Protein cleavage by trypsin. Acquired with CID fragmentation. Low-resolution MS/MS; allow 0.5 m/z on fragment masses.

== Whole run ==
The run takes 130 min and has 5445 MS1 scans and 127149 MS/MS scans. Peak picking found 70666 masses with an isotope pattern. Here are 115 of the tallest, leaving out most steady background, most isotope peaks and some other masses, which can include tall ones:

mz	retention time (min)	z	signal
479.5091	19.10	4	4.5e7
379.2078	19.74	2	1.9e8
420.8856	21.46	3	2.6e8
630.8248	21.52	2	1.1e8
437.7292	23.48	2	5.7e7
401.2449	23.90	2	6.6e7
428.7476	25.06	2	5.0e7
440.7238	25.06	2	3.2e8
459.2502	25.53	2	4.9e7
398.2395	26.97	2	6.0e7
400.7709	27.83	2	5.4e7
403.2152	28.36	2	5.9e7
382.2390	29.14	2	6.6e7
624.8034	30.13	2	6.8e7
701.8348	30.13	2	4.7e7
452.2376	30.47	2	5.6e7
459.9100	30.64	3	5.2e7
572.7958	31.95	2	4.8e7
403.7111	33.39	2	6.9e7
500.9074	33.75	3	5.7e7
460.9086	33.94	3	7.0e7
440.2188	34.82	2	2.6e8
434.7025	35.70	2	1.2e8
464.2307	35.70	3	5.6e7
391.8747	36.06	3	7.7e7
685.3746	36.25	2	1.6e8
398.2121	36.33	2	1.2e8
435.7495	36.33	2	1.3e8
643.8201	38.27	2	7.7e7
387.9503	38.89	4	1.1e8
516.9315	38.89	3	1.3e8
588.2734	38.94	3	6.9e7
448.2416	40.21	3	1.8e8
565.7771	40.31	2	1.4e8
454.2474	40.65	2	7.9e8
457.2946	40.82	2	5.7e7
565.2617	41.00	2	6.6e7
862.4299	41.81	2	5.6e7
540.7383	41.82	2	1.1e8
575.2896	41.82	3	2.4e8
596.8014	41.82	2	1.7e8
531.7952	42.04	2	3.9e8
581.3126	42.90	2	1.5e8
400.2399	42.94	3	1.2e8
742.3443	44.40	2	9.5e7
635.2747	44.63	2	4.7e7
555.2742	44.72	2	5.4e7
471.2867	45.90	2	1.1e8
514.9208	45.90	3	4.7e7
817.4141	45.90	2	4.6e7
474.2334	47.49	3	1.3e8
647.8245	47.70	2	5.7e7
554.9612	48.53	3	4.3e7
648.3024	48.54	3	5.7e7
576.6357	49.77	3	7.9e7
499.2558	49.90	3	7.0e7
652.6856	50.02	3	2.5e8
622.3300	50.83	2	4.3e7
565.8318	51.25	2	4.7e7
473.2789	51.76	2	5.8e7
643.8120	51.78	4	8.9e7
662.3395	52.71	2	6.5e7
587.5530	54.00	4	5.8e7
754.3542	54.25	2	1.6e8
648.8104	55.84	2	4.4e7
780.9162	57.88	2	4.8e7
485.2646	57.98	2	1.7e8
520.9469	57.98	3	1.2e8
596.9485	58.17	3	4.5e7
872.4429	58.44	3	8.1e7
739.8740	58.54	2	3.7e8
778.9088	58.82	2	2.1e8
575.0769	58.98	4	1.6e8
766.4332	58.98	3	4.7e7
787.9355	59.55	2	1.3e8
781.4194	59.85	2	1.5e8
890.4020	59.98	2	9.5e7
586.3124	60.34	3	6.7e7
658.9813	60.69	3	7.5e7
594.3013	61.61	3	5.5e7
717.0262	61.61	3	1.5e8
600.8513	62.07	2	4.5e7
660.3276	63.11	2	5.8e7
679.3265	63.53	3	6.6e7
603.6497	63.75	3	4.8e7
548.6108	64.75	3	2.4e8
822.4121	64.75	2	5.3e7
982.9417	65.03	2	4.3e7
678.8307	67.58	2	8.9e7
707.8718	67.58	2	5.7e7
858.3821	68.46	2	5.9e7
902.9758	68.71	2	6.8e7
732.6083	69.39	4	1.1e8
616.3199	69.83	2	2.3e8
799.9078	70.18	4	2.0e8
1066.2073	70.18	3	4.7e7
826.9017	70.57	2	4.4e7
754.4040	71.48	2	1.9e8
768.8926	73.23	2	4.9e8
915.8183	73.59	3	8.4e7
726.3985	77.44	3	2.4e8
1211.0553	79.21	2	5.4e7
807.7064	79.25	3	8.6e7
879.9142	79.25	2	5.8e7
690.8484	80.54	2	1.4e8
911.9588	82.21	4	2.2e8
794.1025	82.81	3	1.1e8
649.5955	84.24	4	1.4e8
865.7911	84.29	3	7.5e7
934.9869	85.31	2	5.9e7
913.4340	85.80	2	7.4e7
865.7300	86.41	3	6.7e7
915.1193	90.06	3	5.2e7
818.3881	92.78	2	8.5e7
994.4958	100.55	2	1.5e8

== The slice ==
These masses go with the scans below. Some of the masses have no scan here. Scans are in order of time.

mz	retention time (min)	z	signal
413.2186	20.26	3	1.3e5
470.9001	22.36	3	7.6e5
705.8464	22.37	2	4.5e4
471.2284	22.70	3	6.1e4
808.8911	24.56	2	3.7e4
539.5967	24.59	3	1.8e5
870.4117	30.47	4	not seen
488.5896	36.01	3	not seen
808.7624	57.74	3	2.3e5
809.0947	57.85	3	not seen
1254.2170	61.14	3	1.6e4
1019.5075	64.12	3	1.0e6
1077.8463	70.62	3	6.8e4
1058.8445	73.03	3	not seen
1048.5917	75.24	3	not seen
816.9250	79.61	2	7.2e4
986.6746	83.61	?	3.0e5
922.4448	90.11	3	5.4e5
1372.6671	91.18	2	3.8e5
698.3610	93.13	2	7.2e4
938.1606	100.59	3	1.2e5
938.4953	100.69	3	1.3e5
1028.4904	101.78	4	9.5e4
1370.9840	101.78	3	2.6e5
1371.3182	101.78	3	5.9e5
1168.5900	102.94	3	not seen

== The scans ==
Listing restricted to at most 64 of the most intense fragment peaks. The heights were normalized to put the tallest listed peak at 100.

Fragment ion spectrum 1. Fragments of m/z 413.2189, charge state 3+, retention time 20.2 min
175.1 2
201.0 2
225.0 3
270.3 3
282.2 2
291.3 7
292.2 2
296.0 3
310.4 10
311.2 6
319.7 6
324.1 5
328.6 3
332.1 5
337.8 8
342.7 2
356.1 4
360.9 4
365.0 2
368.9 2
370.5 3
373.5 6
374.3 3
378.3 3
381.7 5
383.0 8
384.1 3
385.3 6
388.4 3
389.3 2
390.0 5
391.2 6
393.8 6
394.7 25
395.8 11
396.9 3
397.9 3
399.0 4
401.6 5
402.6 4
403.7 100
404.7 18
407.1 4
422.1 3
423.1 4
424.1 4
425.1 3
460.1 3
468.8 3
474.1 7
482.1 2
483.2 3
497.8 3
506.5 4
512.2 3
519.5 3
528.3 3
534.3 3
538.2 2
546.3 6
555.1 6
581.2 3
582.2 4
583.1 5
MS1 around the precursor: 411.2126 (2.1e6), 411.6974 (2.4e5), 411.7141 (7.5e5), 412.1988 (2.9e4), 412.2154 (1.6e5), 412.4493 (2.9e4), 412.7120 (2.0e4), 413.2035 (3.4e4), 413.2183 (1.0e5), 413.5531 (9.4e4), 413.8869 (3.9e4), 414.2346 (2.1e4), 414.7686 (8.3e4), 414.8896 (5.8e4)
Top candidate: EYVNGSNLITK, probability 0.45; something else, probability 0.55
Labelled peaks: no ion series assigned

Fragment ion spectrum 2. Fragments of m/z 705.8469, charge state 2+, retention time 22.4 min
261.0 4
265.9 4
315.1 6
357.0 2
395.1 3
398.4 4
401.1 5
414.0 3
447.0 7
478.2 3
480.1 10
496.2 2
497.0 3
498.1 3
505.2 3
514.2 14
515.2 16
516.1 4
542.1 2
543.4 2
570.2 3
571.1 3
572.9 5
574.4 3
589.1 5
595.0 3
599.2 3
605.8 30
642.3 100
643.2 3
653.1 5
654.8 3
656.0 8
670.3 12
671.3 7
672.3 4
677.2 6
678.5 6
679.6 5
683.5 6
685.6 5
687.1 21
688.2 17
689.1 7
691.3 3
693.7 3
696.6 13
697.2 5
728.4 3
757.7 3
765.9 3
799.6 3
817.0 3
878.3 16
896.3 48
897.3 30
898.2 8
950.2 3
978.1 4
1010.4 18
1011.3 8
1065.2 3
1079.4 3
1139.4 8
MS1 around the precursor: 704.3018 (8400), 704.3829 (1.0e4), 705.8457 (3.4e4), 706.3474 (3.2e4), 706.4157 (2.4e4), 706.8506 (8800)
Top candidate: VTAENPEGVTEHK, probability 0.99
Labelled peaks: y4 at 514.2 | y6 at 670.3 | y8 at 896.3 | y9 at 1010.4 | y10 at 1139.4 | y10++ at 570.2 | y11++ at 605.8 | b4 at 401.1 | b5 at 515.2 | y3-H2O at 395.1 | y4-H2O at 496.2 | y8-H2O at 878.3 | b5-NH3 at 498.1 | prec-H2O++ at 696.6 | b5 isotope at 516.1 | y6 isotope at 671.3 | y9 isotope at 1011.3

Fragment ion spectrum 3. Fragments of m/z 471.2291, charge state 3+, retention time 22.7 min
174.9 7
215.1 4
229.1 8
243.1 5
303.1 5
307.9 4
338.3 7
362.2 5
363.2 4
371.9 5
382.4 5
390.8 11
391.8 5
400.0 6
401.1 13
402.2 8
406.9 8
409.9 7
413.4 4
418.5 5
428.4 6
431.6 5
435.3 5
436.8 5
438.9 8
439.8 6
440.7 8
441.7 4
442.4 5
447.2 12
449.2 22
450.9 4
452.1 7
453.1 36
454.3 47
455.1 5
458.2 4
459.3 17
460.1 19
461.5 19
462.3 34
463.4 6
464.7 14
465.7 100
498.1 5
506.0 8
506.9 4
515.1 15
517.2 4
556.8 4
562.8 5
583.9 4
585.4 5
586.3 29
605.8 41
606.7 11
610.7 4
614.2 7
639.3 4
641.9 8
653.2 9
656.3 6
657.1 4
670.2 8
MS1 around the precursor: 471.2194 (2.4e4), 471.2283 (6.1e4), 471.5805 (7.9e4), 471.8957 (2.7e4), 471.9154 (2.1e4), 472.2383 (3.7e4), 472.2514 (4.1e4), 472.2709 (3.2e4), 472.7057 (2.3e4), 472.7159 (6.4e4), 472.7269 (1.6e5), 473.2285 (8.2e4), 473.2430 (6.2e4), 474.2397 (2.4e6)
Top candidate: VTAENPEGVTEHK via the M+1 peak, probability 0.35; VTAEN(deam)PEGVTEHK, probability 0.05; something else, probability 0.60
Either deamidation, or the instrument picked a heavier isotope.
Labelled peaks (top candidate): y9++ at 506.0 | y11++ at 605.8 | b4 at 401.1 | b5 at 515.1 | b8-H2O++ at 390.8 | b9++ or y8++ at 449.2

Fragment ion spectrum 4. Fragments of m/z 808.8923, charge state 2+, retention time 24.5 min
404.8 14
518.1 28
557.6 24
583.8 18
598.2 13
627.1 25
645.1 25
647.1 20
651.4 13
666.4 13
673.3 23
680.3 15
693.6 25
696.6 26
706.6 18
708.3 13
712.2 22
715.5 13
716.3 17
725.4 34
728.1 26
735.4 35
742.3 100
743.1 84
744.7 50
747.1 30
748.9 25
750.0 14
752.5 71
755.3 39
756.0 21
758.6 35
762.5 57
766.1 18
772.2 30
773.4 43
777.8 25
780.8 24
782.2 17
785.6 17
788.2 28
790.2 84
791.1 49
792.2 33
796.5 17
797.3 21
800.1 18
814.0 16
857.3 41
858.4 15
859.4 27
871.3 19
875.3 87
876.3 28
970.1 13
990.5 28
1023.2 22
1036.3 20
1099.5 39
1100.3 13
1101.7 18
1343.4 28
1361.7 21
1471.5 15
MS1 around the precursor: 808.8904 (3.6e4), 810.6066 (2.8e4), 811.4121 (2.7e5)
Top candidate: VRELEN(deam)EVENEQK, probability 0.99
Labelled peaks: y4 at 518.1 | y5 at 647.1 | y7 at 875.3 | y8 at 990.5 | b5 at 627.1 | b6 at 742.3 | b7 at 871.3 | b9 at 1099.5 | y7 isotope at 876.3 | b9 isotope at 1100.3

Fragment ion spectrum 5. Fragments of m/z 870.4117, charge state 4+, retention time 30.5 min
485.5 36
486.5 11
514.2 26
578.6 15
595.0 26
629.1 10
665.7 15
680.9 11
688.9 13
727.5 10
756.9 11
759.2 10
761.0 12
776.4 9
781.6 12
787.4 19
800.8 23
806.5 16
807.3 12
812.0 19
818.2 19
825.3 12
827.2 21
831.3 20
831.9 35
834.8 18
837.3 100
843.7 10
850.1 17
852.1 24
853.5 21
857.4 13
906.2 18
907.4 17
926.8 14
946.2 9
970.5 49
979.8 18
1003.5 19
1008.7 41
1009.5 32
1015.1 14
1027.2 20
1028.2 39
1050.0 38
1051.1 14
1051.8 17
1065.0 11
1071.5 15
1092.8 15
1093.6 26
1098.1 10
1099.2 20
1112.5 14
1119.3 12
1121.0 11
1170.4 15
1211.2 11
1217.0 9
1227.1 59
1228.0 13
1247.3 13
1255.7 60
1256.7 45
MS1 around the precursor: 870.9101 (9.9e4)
Top candidate: no peptide assigned

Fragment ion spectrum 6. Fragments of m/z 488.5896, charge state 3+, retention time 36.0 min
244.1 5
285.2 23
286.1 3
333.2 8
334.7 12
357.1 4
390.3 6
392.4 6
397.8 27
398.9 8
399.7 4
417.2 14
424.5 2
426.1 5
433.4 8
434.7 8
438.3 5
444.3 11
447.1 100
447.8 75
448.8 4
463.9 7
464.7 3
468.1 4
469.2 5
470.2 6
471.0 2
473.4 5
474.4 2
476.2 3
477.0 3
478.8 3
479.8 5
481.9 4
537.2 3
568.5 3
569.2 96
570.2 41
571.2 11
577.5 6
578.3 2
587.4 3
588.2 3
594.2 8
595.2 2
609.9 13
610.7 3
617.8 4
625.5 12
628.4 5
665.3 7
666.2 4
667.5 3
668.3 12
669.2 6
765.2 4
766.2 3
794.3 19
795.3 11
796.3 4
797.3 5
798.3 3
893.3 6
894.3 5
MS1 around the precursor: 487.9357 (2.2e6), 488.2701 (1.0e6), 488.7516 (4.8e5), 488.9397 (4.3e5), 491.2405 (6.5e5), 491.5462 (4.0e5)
Top candidate: LR(cit)EHGAEVPTEPK, probability 0.30; something else, probability 0.70
Labelled peaks: y2 at 244.1 | b4 at 537.2 | b5 at 594.2 | b6 at 665.3 | b6++ at 333.2 | b7 at 794.3 | b7++ at 397.8 | b8 at 893.3 | b8++ at 447.1 | b5 isotope at 595.2 | b6 isotope at 666.2 | b7 isotope at 795.3

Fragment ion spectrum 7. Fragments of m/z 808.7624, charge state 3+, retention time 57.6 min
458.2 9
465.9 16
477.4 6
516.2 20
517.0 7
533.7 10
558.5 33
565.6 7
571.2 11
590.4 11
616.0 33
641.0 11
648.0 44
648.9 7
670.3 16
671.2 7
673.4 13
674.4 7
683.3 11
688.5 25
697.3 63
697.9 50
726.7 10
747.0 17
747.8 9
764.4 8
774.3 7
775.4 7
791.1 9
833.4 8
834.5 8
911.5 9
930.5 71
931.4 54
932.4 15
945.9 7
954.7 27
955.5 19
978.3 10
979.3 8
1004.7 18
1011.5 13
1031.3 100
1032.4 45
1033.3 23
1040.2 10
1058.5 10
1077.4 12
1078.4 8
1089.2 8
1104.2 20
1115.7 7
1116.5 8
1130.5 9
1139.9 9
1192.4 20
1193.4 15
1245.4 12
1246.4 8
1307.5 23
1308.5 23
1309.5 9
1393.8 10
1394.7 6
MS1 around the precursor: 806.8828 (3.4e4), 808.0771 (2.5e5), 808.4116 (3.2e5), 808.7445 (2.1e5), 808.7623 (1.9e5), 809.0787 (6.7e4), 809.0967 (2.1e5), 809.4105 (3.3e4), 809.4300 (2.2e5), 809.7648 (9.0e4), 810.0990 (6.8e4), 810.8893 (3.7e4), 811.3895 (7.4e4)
Top candidate: RLVGQGATAVLLDVPDSEGEAQAK, probability 0.90
Labelled peaks: y10 at 1031.3 | y10++ at 516.2 | y11 at 1130.5 | y11++ at 565.6 | y12 at 1245.4 | b10++ at 477.4 | b12++ at 590.4 | b13++ at 648.0 | b14 at 1393.8 | b14++ at 697.3 | b18++ at 911.5 | b20++ at 1004.7 | b21++ at 1040.2 | b22++ at 1104.2 | b23++ at 1139.9 | b14-H2O++ at 688.5 | y10 isotope at 1032.4 | y12 isotope at 1246.4 | b14 isotope at 1394.7

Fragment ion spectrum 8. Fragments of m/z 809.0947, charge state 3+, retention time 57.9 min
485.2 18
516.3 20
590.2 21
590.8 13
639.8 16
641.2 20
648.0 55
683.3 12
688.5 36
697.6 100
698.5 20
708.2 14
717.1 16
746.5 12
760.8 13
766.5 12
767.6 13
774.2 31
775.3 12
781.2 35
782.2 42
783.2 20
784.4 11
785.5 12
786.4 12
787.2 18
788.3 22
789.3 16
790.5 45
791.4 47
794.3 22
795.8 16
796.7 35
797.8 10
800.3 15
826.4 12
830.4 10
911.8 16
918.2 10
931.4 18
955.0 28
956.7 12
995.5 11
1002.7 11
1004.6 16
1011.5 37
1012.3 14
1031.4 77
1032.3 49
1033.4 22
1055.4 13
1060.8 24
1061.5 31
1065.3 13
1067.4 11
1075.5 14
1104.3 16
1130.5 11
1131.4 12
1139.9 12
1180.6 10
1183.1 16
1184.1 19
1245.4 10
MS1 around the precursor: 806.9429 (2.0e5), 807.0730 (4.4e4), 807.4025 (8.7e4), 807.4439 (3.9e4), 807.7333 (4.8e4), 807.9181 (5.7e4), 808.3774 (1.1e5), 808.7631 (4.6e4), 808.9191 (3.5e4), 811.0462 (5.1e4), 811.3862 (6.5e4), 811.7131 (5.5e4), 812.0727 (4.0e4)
Top candidate: RLVGQGATAVLLDVPDSEGEAQAK via the M+1 peak, probability 0.45; RLVGQ(deam)GATAVLLDVPDSEGEAQAK, probability 0.40; something else, probability 0.15
Either deamidation, or the instrument picked a heavier isotope.
Labelled peaks (top candidate): y10 at 1031.4 | y11 at 1130.5 | y12 at 1245.4 | b13++ at 648.0 | b14++ at 697.6 | b18++ at 911.8 | b20++ at 1004.6 | b22++ at 1104.3 | b23++ at 1139.9 | b8-NH3 at 766.5 | b14-H2O++ at 688.5 | y10 isotope at 1032.3

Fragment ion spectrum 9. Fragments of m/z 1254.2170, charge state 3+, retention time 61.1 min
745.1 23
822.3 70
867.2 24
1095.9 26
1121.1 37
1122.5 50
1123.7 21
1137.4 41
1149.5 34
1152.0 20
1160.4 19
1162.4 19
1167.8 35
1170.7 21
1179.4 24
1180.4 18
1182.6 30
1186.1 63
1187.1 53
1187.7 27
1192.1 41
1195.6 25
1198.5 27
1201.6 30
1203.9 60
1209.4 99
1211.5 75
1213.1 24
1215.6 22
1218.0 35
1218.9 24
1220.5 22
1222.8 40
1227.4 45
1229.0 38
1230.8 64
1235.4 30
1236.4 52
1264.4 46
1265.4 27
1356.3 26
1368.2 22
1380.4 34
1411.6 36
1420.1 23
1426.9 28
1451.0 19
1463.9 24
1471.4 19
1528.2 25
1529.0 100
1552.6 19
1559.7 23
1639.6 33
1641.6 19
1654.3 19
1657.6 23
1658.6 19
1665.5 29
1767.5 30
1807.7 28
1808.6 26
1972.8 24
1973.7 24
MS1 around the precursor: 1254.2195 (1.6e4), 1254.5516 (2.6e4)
Top candidate: QTSDSSVGVNHVSSTTSLGEDYEDDDLVNSDEVMK via the M+1 peak, probability 0.90
Labelled peaks: y7 at 822.3 | y10 at 1149.5 | y11 at 1264.4 | y17 at 1972.8 | y20++ at 1137.4 | y28++ at 1528.2 | b12 at 1211.5 | b27++ at 1420.1 | a16 at 1559.7 | y11 isotope at 1265.4

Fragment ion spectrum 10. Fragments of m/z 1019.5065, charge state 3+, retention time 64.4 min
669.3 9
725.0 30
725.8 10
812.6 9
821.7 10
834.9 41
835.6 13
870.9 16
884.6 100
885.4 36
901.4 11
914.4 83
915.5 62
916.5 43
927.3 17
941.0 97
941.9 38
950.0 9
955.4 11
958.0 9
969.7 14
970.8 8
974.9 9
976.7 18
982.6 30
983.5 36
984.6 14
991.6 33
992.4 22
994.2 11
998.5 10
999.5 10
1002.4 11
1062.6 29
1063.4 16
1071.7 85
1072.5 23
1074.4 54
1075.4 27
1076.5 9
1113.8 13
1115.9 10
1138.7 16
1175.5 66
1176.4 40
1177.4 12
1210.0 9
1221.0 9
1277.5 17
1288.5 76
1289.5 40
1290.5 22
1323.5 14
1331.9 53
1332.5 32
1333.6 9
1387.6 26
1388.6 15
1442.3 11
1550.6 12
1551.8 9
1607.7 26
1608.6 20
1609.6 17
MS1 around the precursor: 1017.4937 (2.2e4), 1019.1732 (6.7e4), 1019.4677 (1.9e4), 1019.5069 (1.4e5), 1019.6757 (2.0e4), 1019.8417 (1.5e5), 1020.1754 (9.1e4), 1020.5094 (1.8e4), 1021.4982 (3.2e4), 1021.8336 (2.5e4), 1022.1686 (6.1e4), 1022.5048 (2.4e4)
Top candidate: KAGHPFMWNEHLGYVLTC(cam)PSNLGTGLR via the M+1 peak, probability 0.90
Labelled peaks: y9 at 914.4 | y10 at 1074.4 | y11 at 1175.5 | y12 at 1288.5 | y13 at 1387.6 | y14 at 1550.6 | y15 at 1607.7 | y18++ at 994.2 | y21++ at 1210.0 | y23++ at 1331.9 | b8 at 955.4 | b12++ at 725.0 | b14++ at 834.9 | b15++ at 884.6 | b16++ at 941.0 | b17++ at 991.6 | b18++ at 1071.7 | b21++ at 1221.0 | b22++ at 1277.5 | b18-H2O++ at 1062.6 | y9 isotope at 915.5 | y10 isotope at 1075.4 | y11 isotope at 1176.4 | y12 isotope at 1289.5 | y13 isotope at 1388.6 | y14 isotope at 1551.8 | y15 isotope at 1608.6

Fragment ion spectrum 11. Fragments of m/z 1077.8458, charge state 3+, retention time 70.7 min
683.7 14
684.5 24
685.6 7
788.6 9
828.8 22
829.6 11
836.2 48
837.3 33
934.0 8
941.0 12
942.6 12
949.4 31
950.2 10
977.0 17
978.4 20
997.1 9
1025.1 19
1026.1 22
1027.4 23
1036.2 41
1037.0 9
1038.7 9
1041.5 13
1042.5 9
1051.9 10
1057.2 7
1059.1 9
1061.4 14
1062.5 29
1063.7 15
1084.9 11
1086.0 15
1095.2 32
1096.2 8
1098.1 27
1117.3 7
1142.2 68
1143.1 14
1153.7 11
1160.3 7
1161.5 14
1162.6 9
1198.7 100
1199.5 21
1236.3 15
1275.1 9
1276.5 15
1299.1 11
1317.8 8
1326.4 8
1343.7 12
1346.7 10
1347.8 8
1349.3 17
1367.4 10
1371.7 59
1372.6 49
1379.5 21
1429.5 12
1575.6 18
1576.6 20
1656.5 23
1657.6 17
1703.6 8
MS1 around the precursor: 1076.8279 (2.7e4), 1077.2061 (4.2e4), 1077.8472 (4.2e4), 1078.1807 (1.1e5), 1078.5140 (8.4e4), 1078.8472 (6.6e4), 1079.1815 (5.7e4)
Top candidate: DC(cam)FIVYQGHHGDVGAPMADVILPGAAYTEK, probability 0.90
Labelled peaks: y8 at 836.2 | y9 at 949.4 | y10 at 1062.5 | y11 at 1161.5 | y12 at 1276.5 | y15 at 1575.6 | y15++ at 788.6 | y17 at 1703.6 | y23++ at 1153.7 | y25++ at 1299.1 | b12 at 1429.5 | b15 at 1656.5 | b15++ at 828.8 | b17++ at 942.6 | b18++ at 978.4 | b19++ at 1036.2 | b21++ at 1142.2 | b22++ at 1198.7 | b26++ at 1346.7 | b17-H2O++ at 934.0 | y8 isotope at 837.3 | y10 isotope at 1063.7 | y11 isotope at 1162.6 | y15 isotope at 1576.6 | b15 isotope at 1657.6

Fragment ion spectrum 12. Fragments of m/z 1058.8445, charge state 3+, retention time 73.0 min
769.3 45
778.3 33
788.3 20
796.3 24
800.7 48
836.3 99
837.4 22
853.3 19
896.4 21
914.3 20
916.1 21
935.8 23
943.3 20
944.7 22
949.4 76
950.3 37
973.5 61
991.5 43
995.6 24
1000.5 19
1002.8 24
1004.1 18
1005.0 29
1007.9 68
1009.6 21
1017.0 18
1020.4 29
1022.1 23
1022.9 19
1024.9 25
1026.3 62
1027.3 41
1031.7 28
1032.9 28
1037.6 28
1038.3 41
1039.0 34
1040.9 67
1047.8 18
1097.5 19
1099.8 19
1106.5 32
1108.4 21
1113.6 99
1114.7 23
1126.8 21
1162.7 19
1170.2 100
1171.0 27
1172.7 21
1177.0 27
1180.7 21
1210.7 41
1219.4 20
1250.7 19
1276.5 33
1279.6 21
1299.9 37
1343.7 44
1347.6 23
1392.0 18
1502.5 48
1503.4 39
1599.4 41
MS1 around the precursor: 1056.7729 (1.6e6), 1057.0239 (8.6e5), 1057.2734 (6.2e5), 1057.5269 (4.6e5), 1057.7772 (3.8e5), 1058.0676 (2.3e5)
Relative to scan 11, this peptide measures about 57.00 Da lighter. Shared peaks include that scan's y8, y9, y12 and y15++. Shifted by that mass, divided by the ion's charge: that scan's b15++ to 800.7, b17++ to 914.3, b21++ to 1113.6, b22++ to 1170.2.
Top candidate: DCFIVYQGHHGDVGAPMADVILPGAAYTEK, probability 0.60; something else, probability 0.40
Labelled peaks: y8 at 836.3 | y9 at 949.4 | y12 at 1276.5 | y13 at 1347.6 | y15++ at 788.3 | b15++ at 800.7 | b17++ at 914.3 | b21++ at 1113.6 | b22++ at 1170.2 | y8 isotope at 837.4 | y9 isotope at 950.3

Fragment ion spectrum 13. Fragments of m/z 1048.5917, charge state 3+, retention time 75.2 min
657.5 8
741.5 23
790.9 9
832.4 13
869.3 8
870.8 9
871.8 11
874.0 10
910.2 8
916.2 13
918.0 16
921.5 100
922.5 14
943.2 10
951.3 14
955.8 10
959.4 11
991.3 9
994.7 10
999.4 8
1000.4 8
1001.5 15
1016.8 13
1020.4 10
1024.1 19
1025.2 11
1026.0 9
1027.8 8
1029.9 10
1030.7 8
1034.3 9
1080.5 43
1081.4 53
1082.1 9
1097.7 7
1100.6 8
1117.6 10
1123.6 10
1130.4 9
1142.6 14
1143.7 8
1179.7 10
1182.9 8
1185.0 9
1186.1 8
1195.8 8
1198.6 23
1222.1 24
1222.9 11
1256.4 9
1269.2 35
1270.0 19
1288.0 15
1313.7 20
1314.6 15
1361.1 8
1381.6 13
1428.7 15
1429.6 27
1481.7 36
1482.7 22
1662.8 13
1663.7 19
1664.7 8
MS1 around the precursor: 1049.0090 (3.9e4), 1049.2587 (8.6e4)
Top candidate: VQDVPAPAPAPVPAPALAPAPVPVPAPTPVPSR, probability 0.90
Labelled peaks: y9 at 921.5 | y10 at 1020.4 | y11 at 1117.6 | y13 at 1313.7 | y13++ at 657.5 | y15 at 1481.7 | y15++ at 741.5 | y18++ at 869.3 | y19++ at 918.0 | y21++ at 1001.5 | b12 at 1142.6 | b18 at 1662.8 | b18++ at 832.4 | b20++ at 916.2 | y11-NH3 at 1100.6 | y12-H2O at 1198.6 | y9 isotope at 922.5 | b12 isotope at 1143.7 | y13 isotope at 1314.6 | y15 isotope at 1482.7

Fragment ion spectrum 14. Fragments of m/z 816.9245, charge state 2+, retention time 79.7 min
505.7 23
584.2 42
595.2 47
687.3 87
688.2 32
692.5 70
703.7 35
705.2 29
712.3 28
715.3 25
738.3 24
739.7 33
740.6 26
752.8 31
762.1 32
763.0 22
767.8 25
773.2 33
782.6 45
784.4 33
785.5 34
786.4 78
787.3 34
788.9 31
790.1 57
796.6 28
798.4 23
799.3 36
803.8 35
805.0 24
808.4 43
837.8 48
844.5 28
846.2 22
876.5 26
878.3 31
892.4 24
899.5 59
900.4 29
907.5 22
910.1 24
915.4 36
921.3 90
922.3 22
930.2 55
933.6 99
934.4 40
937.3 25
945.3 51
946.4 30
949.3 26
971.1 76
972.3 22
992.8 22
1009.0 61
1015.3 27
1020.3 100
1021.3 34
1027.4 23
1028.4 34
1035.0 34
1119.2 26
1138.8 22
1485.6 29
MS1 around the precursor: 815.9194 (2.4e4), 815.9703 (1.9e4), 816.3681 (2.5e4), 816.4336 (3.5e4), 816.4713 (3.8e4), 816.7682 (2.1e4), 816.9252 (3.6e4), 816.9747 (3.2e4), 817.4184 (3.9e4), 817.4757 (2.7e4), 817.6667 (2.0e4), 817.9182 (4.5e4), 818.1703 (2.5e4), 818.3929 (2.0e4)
Top candidate: LLWTVVSEDIQACR, probability 0.70; something else, probability 0.30
Labelled peaks: y6 at 705.2 | y8 at 921.3 | y9 at 1020.3 | y10 at 1119.2 | y12++ at 703.7 | b6 at 712.3 | b7 at 799.3 | b5-H2O at 595.2 | y8 isotope at 922.3 | y9 isotope at 1021.3

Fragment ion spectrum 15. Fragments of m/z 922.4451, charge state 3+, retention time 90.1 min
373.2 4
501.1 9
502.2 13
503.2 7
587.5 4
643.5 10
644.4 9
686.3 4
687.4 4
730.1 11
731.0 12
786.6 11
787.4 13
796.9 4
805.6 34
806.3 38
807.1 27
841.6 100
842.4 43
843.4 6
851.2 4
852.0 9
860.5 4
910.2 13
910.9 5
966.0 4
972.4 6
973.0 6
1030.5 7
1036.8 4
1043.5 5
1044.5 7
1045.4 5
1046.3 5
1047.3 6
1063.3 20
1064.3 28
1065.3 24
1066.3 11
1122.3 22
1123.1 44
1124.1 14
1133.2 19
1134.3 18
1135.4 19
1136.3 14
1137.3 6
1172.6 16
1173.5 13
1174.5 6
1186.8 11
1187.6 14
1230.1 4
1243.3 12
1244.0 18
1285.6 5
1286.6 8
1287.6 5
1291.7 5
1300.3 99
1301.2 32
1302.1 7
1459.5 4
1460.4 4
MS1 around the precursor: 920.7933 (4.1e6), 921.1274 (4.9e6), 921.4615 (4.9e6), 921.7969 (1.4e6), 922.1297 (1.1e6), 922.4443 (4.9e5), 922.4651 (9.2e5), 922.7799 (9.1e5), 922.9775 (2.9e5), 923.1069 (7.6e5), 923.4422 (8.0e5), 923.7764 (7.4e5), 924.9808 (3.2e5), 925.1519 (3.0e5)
Top candidate: unknown

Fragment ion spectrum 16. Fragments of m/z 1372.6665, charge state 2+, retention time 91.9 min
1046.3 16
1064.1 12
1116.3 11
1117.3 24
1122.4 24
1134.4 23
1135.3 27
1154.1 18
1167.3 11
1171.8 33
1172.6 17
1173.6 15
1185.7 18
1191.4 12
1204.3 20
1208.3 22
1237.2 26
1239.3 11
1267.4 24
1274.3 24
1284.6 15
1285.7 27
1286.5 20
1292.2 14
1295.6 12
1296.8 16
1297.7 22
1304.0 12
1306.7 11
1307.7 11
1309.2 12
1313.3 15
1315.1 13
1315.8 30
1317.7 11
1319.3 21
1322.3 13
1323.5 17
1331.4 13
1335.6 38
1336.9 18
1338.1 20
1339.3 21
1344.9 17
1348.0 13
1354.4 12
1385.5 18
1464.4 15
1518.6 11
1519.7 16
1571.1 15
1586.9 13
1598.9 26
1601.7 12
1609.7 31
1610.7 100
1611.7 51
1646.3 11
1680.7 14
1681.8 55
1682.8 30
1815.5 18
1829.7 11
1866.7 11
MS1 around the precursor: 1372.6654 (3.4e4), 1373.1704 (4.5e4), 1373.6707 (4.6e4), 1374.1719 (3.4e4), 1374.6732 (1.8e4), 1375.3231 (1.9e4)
Top candidate: DATNVGDEGGFAPNILEN(deam)NEALELLK, probability 0.20; DATNVGDEGGFAPNILENN(deam)EALELLK, probability 0.15; DATNVGDEGGFAPN(deam)ILENNEALELLK, probability 0.15; something else, probability 0.50
Too few site-determining ions to place the modification firmly.
Labelled peaks (top candidate): y14 at 1610.7 | y15 at 1681.8 | y22++ at 1171.8 | y25++ at 1315.1 | b12 at 1134.4 | b18 at 1815.5 | b11-NH3 at 1046.3 | b12-H2O at 1116.3 | b12-NH3 at 1117.3 | y14 isotope at 1611.7 | y15 isotope at 1682.8

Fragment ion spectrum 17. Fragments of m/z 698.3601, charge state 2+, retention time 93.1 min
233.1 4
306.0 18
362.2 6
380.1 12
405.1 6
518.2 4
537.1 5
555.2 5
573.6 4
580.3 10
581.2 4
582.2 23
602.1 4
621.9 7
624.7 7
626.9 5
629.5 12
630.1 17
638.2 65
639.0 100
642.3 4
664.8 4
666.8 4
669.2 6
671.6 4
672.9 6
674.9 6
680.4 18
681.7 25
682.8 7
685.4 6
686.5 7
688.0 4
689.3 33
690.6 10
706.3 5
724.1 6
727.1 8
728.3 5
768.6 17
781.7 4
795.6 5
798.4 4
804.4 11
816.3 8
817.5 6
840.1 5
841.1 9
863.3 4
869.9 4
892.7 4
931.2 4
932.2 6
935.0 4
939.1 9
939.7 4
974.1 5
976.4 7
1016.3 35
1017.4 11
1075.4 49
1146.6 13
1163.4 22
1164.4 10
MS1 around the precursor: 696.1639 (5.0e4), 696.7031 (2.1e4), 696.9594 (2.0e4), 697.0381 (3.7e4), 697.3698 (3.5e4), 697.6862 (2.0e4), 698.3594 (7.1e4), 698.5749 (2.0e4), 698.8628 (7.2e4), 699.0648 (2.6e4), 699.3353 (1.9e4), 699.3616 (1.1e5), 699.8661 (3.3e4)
Top candidate: EASGPINFTVFLT, probability 0.75; something else, probability 0.25
Labelled peaks: y2 at 233.1 | y3 at 380.1 | y5 at 580.3 | b6 at 555.2 | b7 at 669.2 | b8 at 816.3 | b10 at 1016.3 | b11 at 1163.4 | y3-H2O at 362.2 | b6-H2O at 537.1 | b8-H2O at 798.4 | prec-H2O++ at 689.3 | y5 isotope at 581.2 | b10 isotope at 1017.4 | b11 isotope at 1164.4

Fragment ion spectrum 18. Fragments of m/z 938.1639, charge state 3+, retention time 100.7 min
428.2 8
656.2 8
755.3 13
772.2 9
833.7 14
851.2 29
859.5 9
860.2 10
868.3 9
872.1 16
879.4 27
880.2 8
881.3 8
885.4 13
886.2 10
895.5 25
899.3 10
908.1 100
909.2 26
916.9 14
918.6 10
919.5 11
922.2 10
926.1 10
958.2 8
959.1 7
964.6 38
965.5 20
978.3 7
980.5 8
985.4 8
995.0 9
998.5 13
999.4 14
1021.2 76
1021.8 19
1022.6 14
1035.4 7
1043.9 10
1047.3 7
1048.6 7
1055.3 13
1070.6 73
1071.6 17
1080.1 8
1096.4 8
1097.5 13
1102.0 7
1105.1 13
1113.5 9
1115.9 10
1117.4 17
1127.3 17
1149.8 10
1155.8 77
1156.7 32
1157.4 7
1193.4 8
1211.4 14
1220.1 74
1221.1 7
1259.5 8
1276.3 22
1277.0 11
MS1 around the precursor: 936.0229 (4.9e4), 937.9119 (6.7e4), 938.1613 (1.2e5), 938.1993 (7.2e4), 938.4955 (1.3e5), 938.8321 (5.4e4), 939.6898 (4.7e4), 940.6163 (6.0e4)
Top candidate: FNIQGLVIIGGFEAYTGGLELMEGRK, probability 0.90
Labelled peaks: y16++ at 879.4 | y17++ at 908.1 | y18++ at 964.6 | y19++ at 1021.2 | y20++ at 1070.6 | y21++ at 1127.3 | y22++ at 1155.8 | y23++ at 1220.1 | y24++ at 1276.3 | b7 at 772.2 | b8 at 885.4 | b9 at 998.5 | b18++ at 919.5 | b21++ at 1097.5 | b7-NH3 at 755.3 | y15++ or y24+++ at 851.2

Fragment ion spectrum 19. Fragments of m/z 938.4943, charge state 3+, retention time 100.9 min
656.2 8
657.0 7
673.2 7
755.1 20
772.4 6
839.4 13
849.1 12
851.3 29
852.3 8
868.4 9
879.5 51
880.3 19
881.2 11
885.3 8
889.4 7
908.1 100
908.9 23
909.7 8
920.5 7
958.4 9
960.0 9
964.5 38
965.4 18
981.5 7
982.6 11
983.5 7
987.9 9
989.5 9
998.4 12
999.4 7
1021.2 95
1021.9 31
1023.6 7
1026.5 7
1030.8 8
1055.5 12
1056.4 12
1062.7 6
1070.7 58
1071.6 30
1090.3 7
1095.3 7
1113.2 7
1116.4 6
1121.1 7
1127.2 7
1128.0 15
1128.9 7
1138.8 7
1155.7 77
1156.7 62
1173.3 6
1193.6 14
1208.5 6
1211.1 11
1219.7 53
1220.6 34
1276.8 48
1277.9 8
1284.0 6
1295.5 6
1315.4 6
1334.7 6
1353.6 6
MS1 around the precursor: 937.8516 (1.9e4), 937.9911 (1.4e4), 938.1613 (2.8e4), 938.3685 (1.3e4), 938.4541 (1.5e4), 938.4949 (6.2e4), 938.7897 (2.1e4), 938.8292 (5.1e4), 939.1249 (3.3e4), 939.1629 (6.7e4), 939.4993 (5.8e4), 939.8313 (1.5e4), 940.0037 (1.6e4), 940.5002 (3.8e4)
Top candidate: FNIQGLVIIGGFEAYTGGLELMEGRK via the M+1 peak, probability 0.40; something else, probability 0.60
Labelled peaks: y12 at 1353.6 | y16++ at 879.5 | y17++ at 908.1 | y18++ at 964.5 | y19++ at 1021.2 | y20++ at 1070.7 | y21++ at 1127.2 | y22++ at 1155.7 | y23++ at 1219.7 | b7 at 772.4 | b9 at 998.4 | b10 at 1055.5 | b9-NH3 at 981.5 | y15++ or y24+++ at 851.3 | b9 isotope at 999.4

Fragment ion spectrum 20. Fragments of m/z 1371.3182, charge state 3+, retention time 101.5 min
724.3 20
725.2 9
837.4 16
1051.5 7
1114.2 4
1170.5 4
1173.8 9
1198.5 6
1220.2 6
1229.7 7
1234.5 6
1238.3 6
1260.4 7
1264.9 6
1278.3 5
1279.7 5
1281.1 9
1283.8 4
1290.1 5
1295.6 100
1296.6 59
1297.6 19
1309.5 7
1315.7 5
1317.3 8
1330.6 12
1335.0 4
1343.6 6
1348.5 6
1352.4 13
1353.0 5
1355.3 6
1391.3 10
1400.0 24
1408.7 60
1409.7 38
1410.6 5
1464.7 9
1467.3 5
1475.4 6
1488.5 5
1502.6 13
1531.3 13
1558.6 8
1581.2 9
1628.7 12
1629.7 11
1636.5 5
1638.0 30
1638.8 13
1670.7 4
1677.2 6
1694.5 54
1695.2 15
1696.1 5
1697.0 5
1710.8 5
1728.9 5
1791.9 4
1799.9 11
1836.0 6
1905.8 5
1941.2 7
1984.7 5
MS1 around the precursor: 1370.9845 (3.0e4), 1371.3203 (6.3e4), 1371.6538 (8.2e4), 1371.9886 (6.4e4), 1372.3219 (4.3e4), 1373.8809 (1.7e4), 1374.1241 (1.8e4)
Top candidate: KQGEEEEEEEEEEEEEILEENLLPFTIIPNPLAGR via the M+1 peak, probability 0.75; something else, probability 0.25
Labelled peaks: y7 at 724.3 | y8 at 837.4 | y11 at 1198.5 | y12 at 1295.6 | y13 at 1408.7 | b12 at 1475.4 | b19++ at 1173.8 | b20++ at 1238.3 | b22++ at 1352.4 | b26++ at 1581.2 | b27++ at 1638.0 | b28++ at 1694.5 | b30++ at 1799.9 | b27-H2O++ at 1628.7 | b23-NH3++ or b23-H2O++ at 1400.0 | y7 isotope at 725.2 | y12 isotope at 1296.6 | y13 isotope at 1409.7

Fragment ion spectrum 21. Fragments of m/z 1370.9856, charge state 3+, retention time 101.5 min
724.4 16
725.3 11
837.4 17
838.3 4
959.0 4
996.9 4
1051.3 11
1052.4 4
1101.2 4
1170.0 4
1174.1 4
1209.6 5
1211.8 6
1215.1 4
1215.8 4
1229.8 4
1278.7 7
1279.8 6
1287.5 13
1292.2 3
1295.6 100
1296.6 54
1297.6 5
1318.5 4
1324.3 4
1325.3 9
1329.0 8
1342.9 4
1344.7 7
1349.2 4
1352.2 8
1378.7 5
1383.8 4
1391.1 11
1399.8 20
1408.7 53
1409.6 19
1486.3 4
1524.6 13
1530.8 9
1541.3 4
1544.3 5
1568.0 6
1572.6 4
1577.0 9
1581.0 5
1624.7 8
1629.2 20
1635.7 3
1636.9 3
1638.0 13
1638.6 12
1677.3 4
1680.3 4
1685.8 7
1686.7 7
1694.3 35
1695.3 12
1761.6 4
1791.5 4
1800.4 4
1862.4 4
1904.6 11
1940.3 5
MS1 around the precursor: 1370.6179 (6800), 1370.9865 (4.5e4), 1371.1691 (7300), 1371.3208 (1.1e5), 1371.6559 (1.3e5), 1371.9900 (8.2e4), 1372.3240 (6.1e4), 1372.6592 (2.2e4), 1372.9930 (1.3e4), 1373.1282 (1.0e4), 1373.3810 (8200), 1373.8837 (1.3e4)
Top candidate: KQGEEEEEEEEEEEEEILEENLLPFTIIPNPLAGR, probability 0.90
Labelled peaks: y7 at 724.4 | y8 at 837.4 | y12 at 1295.6 | y13 at 1408.7 | y15 at 1635.7 | y23++ at 1318.5 | y27++ at 1577.0 | b15 at 1862.4 | b19++ at 1174.1 | b22++ at 1352.2 | b25++ at 1530.8 | b26++ at 1581.0 | b27++ at 1638.0 | b28++ at 1694.3 | b32++ at 1904.6 | b33++ at 1940.3 | b22-H2O++ at 1342.9 | y10 or y19-H2O++ at 1051.3 | b23-H2O++ or b23-NH3++ at 1399.8 | b27-NH3++ or b27-H2O++ at 1629.2 | y8 isotope at 838.3 | y12 isotope at 1296.6 | y13 isotope at 1409.6 | y15 isotope at 1636.9

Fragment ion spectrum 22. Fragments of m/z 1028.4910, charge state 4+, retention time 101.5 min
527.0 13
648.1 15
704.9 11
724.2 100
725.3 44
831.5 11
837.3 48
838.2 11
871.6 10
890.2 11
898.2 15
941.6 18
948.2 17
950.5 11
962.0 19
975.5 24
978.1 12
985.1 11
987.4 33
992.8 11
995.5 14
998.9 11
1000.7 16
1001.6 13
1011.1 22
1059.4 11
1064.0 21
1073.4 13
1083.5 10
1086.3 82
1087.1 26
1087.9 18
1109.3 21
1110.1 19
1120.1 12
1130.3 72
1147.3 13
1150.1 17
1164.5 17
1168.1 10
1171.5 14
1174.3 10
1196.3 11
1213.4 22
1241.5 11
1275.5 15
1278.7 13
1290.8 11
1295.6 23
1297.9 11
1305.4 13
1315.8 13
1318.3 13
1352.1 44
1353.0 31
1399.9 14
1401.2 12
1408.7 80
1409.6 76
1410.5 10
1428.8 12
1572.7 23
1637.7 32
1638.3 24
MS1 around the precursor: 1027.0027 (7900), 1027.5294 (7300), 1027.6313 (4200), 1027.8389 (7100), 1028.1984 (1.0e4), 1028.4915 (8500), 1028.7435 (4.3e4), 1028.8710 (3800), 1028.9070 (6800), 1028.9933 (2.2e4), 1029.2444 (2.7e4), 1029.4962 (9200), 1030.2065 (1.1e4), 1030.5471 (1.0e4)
Same neutral mass as scan 21, in a different charge state and at about the same time. Recurring here: scan 21's b19++, b22++, b27++, y7, y8 and y13.
Top candidate: KQGEEEEEEEEEEEEEILEENLLPFTIIPNPLAGR, probability 0.60; something else, probability 0.40
Labelled peaks: y7 at 724.2 | y8 at 837.3 | y9 at 950.5 | y13 at 1408.7 | y13++ at 704.9 | b18++ at 1109.3 | b19++ at 1174.3 | b22++ at 1352.1 | b27++ at 1637.7 | y12-NH3 at 1278.7 | y12 or b21++ at 1295.6 | y7 isotope at 725.3 | y8 isotope at 838.2 | y13 isotope at 1409.6

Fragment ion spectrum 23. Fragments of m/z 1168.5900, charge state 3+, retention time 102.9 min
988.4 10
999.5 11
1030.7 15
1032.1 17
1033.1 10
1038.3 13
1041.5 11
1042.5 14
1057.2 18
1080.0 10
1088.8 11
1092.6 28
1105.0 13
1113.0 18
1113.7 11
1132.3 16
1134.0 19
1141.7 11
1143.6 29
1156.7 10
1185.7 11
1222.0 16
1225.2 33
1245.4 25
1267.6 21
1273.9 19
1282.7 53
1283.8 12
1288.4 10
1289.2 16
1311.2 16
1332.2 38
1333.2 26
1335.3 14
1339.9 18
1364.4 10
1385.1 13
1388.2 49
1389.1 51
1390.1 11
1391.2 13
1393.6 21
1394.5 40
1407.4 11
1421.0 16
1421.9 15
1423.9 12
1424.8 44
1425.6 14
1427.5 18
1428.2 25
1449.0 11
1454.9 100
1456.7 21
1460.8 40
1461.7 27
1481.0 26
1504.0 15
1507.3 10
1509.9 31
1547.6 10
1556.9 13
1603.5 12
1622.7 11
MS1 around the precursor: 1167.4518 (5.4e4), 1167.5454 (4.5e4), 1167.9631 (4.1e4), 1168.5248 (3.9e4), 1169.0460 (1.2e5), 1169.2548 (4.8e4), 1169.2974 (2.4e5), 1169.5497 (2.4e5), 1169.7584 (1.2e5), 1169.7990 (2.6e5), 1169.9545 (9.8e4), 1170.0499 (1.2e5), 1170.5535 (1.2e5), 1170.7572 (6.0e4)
Top candidate: DLADELALVDVMEDKLKGEMMDLQHGSLFLK, probability 0.90
Labelled peaks: y9 at 1042.5 | y17++ at 988.4 | y21++ at 1225.2 | y22++ at 1282.7 | y23++ at 1332.2 | y24++ at 1389.1 | y26++ at 1481.0 | b23++ at 1288.4 | b12-H2O at 1267.6

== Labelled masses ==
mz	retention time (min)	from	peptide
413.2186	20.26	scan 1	EYVNGSNLITK (only a guess)
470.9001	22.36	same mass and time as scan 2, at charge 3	VTAENPEGVTEHK
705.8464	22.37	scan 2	VTAENPEGVTEHK
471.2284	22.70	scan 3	VTAENPEGVTEHK via the M+1 peak (only a guess)
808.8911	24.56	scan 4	VRELEN(deam)EVENEQK
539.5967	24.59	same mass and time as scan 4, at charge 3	VRELEN(deam)EVENEQK
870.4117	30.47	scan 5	no label
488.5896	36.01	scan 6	LR(cit)EHGAEVPTEPK (only a guess)
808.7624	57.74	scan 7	RLVGQGATAVLLDVPDSEGEAQAK
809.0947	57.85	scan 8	RLVGQGATAVLLDVPDSEGEAQAK via the M+1 peak (only a guess)
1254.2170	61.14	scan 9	QTSDSSVGVNHVSSTTSLGEDYEDDDLVNSDEVMK via the M+1 peak
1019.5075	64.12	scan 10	KAGHPFMWNEHLGYVLTC(cam)PSNLGTGLR via the M+1 peak
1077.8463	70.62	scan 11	DC(cam)FIVYQGHHGDVGAPMADVILPGAAYTEK
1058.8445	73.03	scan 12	DCFIVYQGHHGDVGAPMADVILPGAAYTEK (uncertain)
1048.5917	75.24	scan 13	VQDVPAPAPAPVPAPALAPAPVPVPAPTPVPSR
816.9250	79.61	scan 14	LLWTVVSEDIQACR (uncertain)
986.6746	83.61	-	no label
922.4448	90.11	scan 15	no label
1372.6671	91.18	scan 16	DATNVGDEGGFAPNILEN(deam)NEALELLK (only a guess)
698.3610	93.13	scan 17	EASGPINFTVFLT (uncertain)
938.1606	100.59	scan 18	FNIQGLVIIGGFEAYTGGLELMEGRK
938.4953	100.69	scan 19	FNIQGLVIIGGFEAYTGGLELMEGRK via the M+1 peak (only a guess)
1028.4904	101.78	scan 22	KQGEEEEEEEEEEEEEILEENLLPFTIIPNPLAGR (uncertain)
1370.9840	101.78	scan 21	KQGEEEEEEEEEEEEEILEENLLPFTIIPNPLAGR
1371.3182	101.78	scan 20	KQGEEEEEEEEEEEEEILEENLLPFTIIPNPLAGR via the M+1 peak (uncertain)
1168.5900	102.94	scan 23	DLADELALVDVMEDKLKGEMMDLQHGSLFLK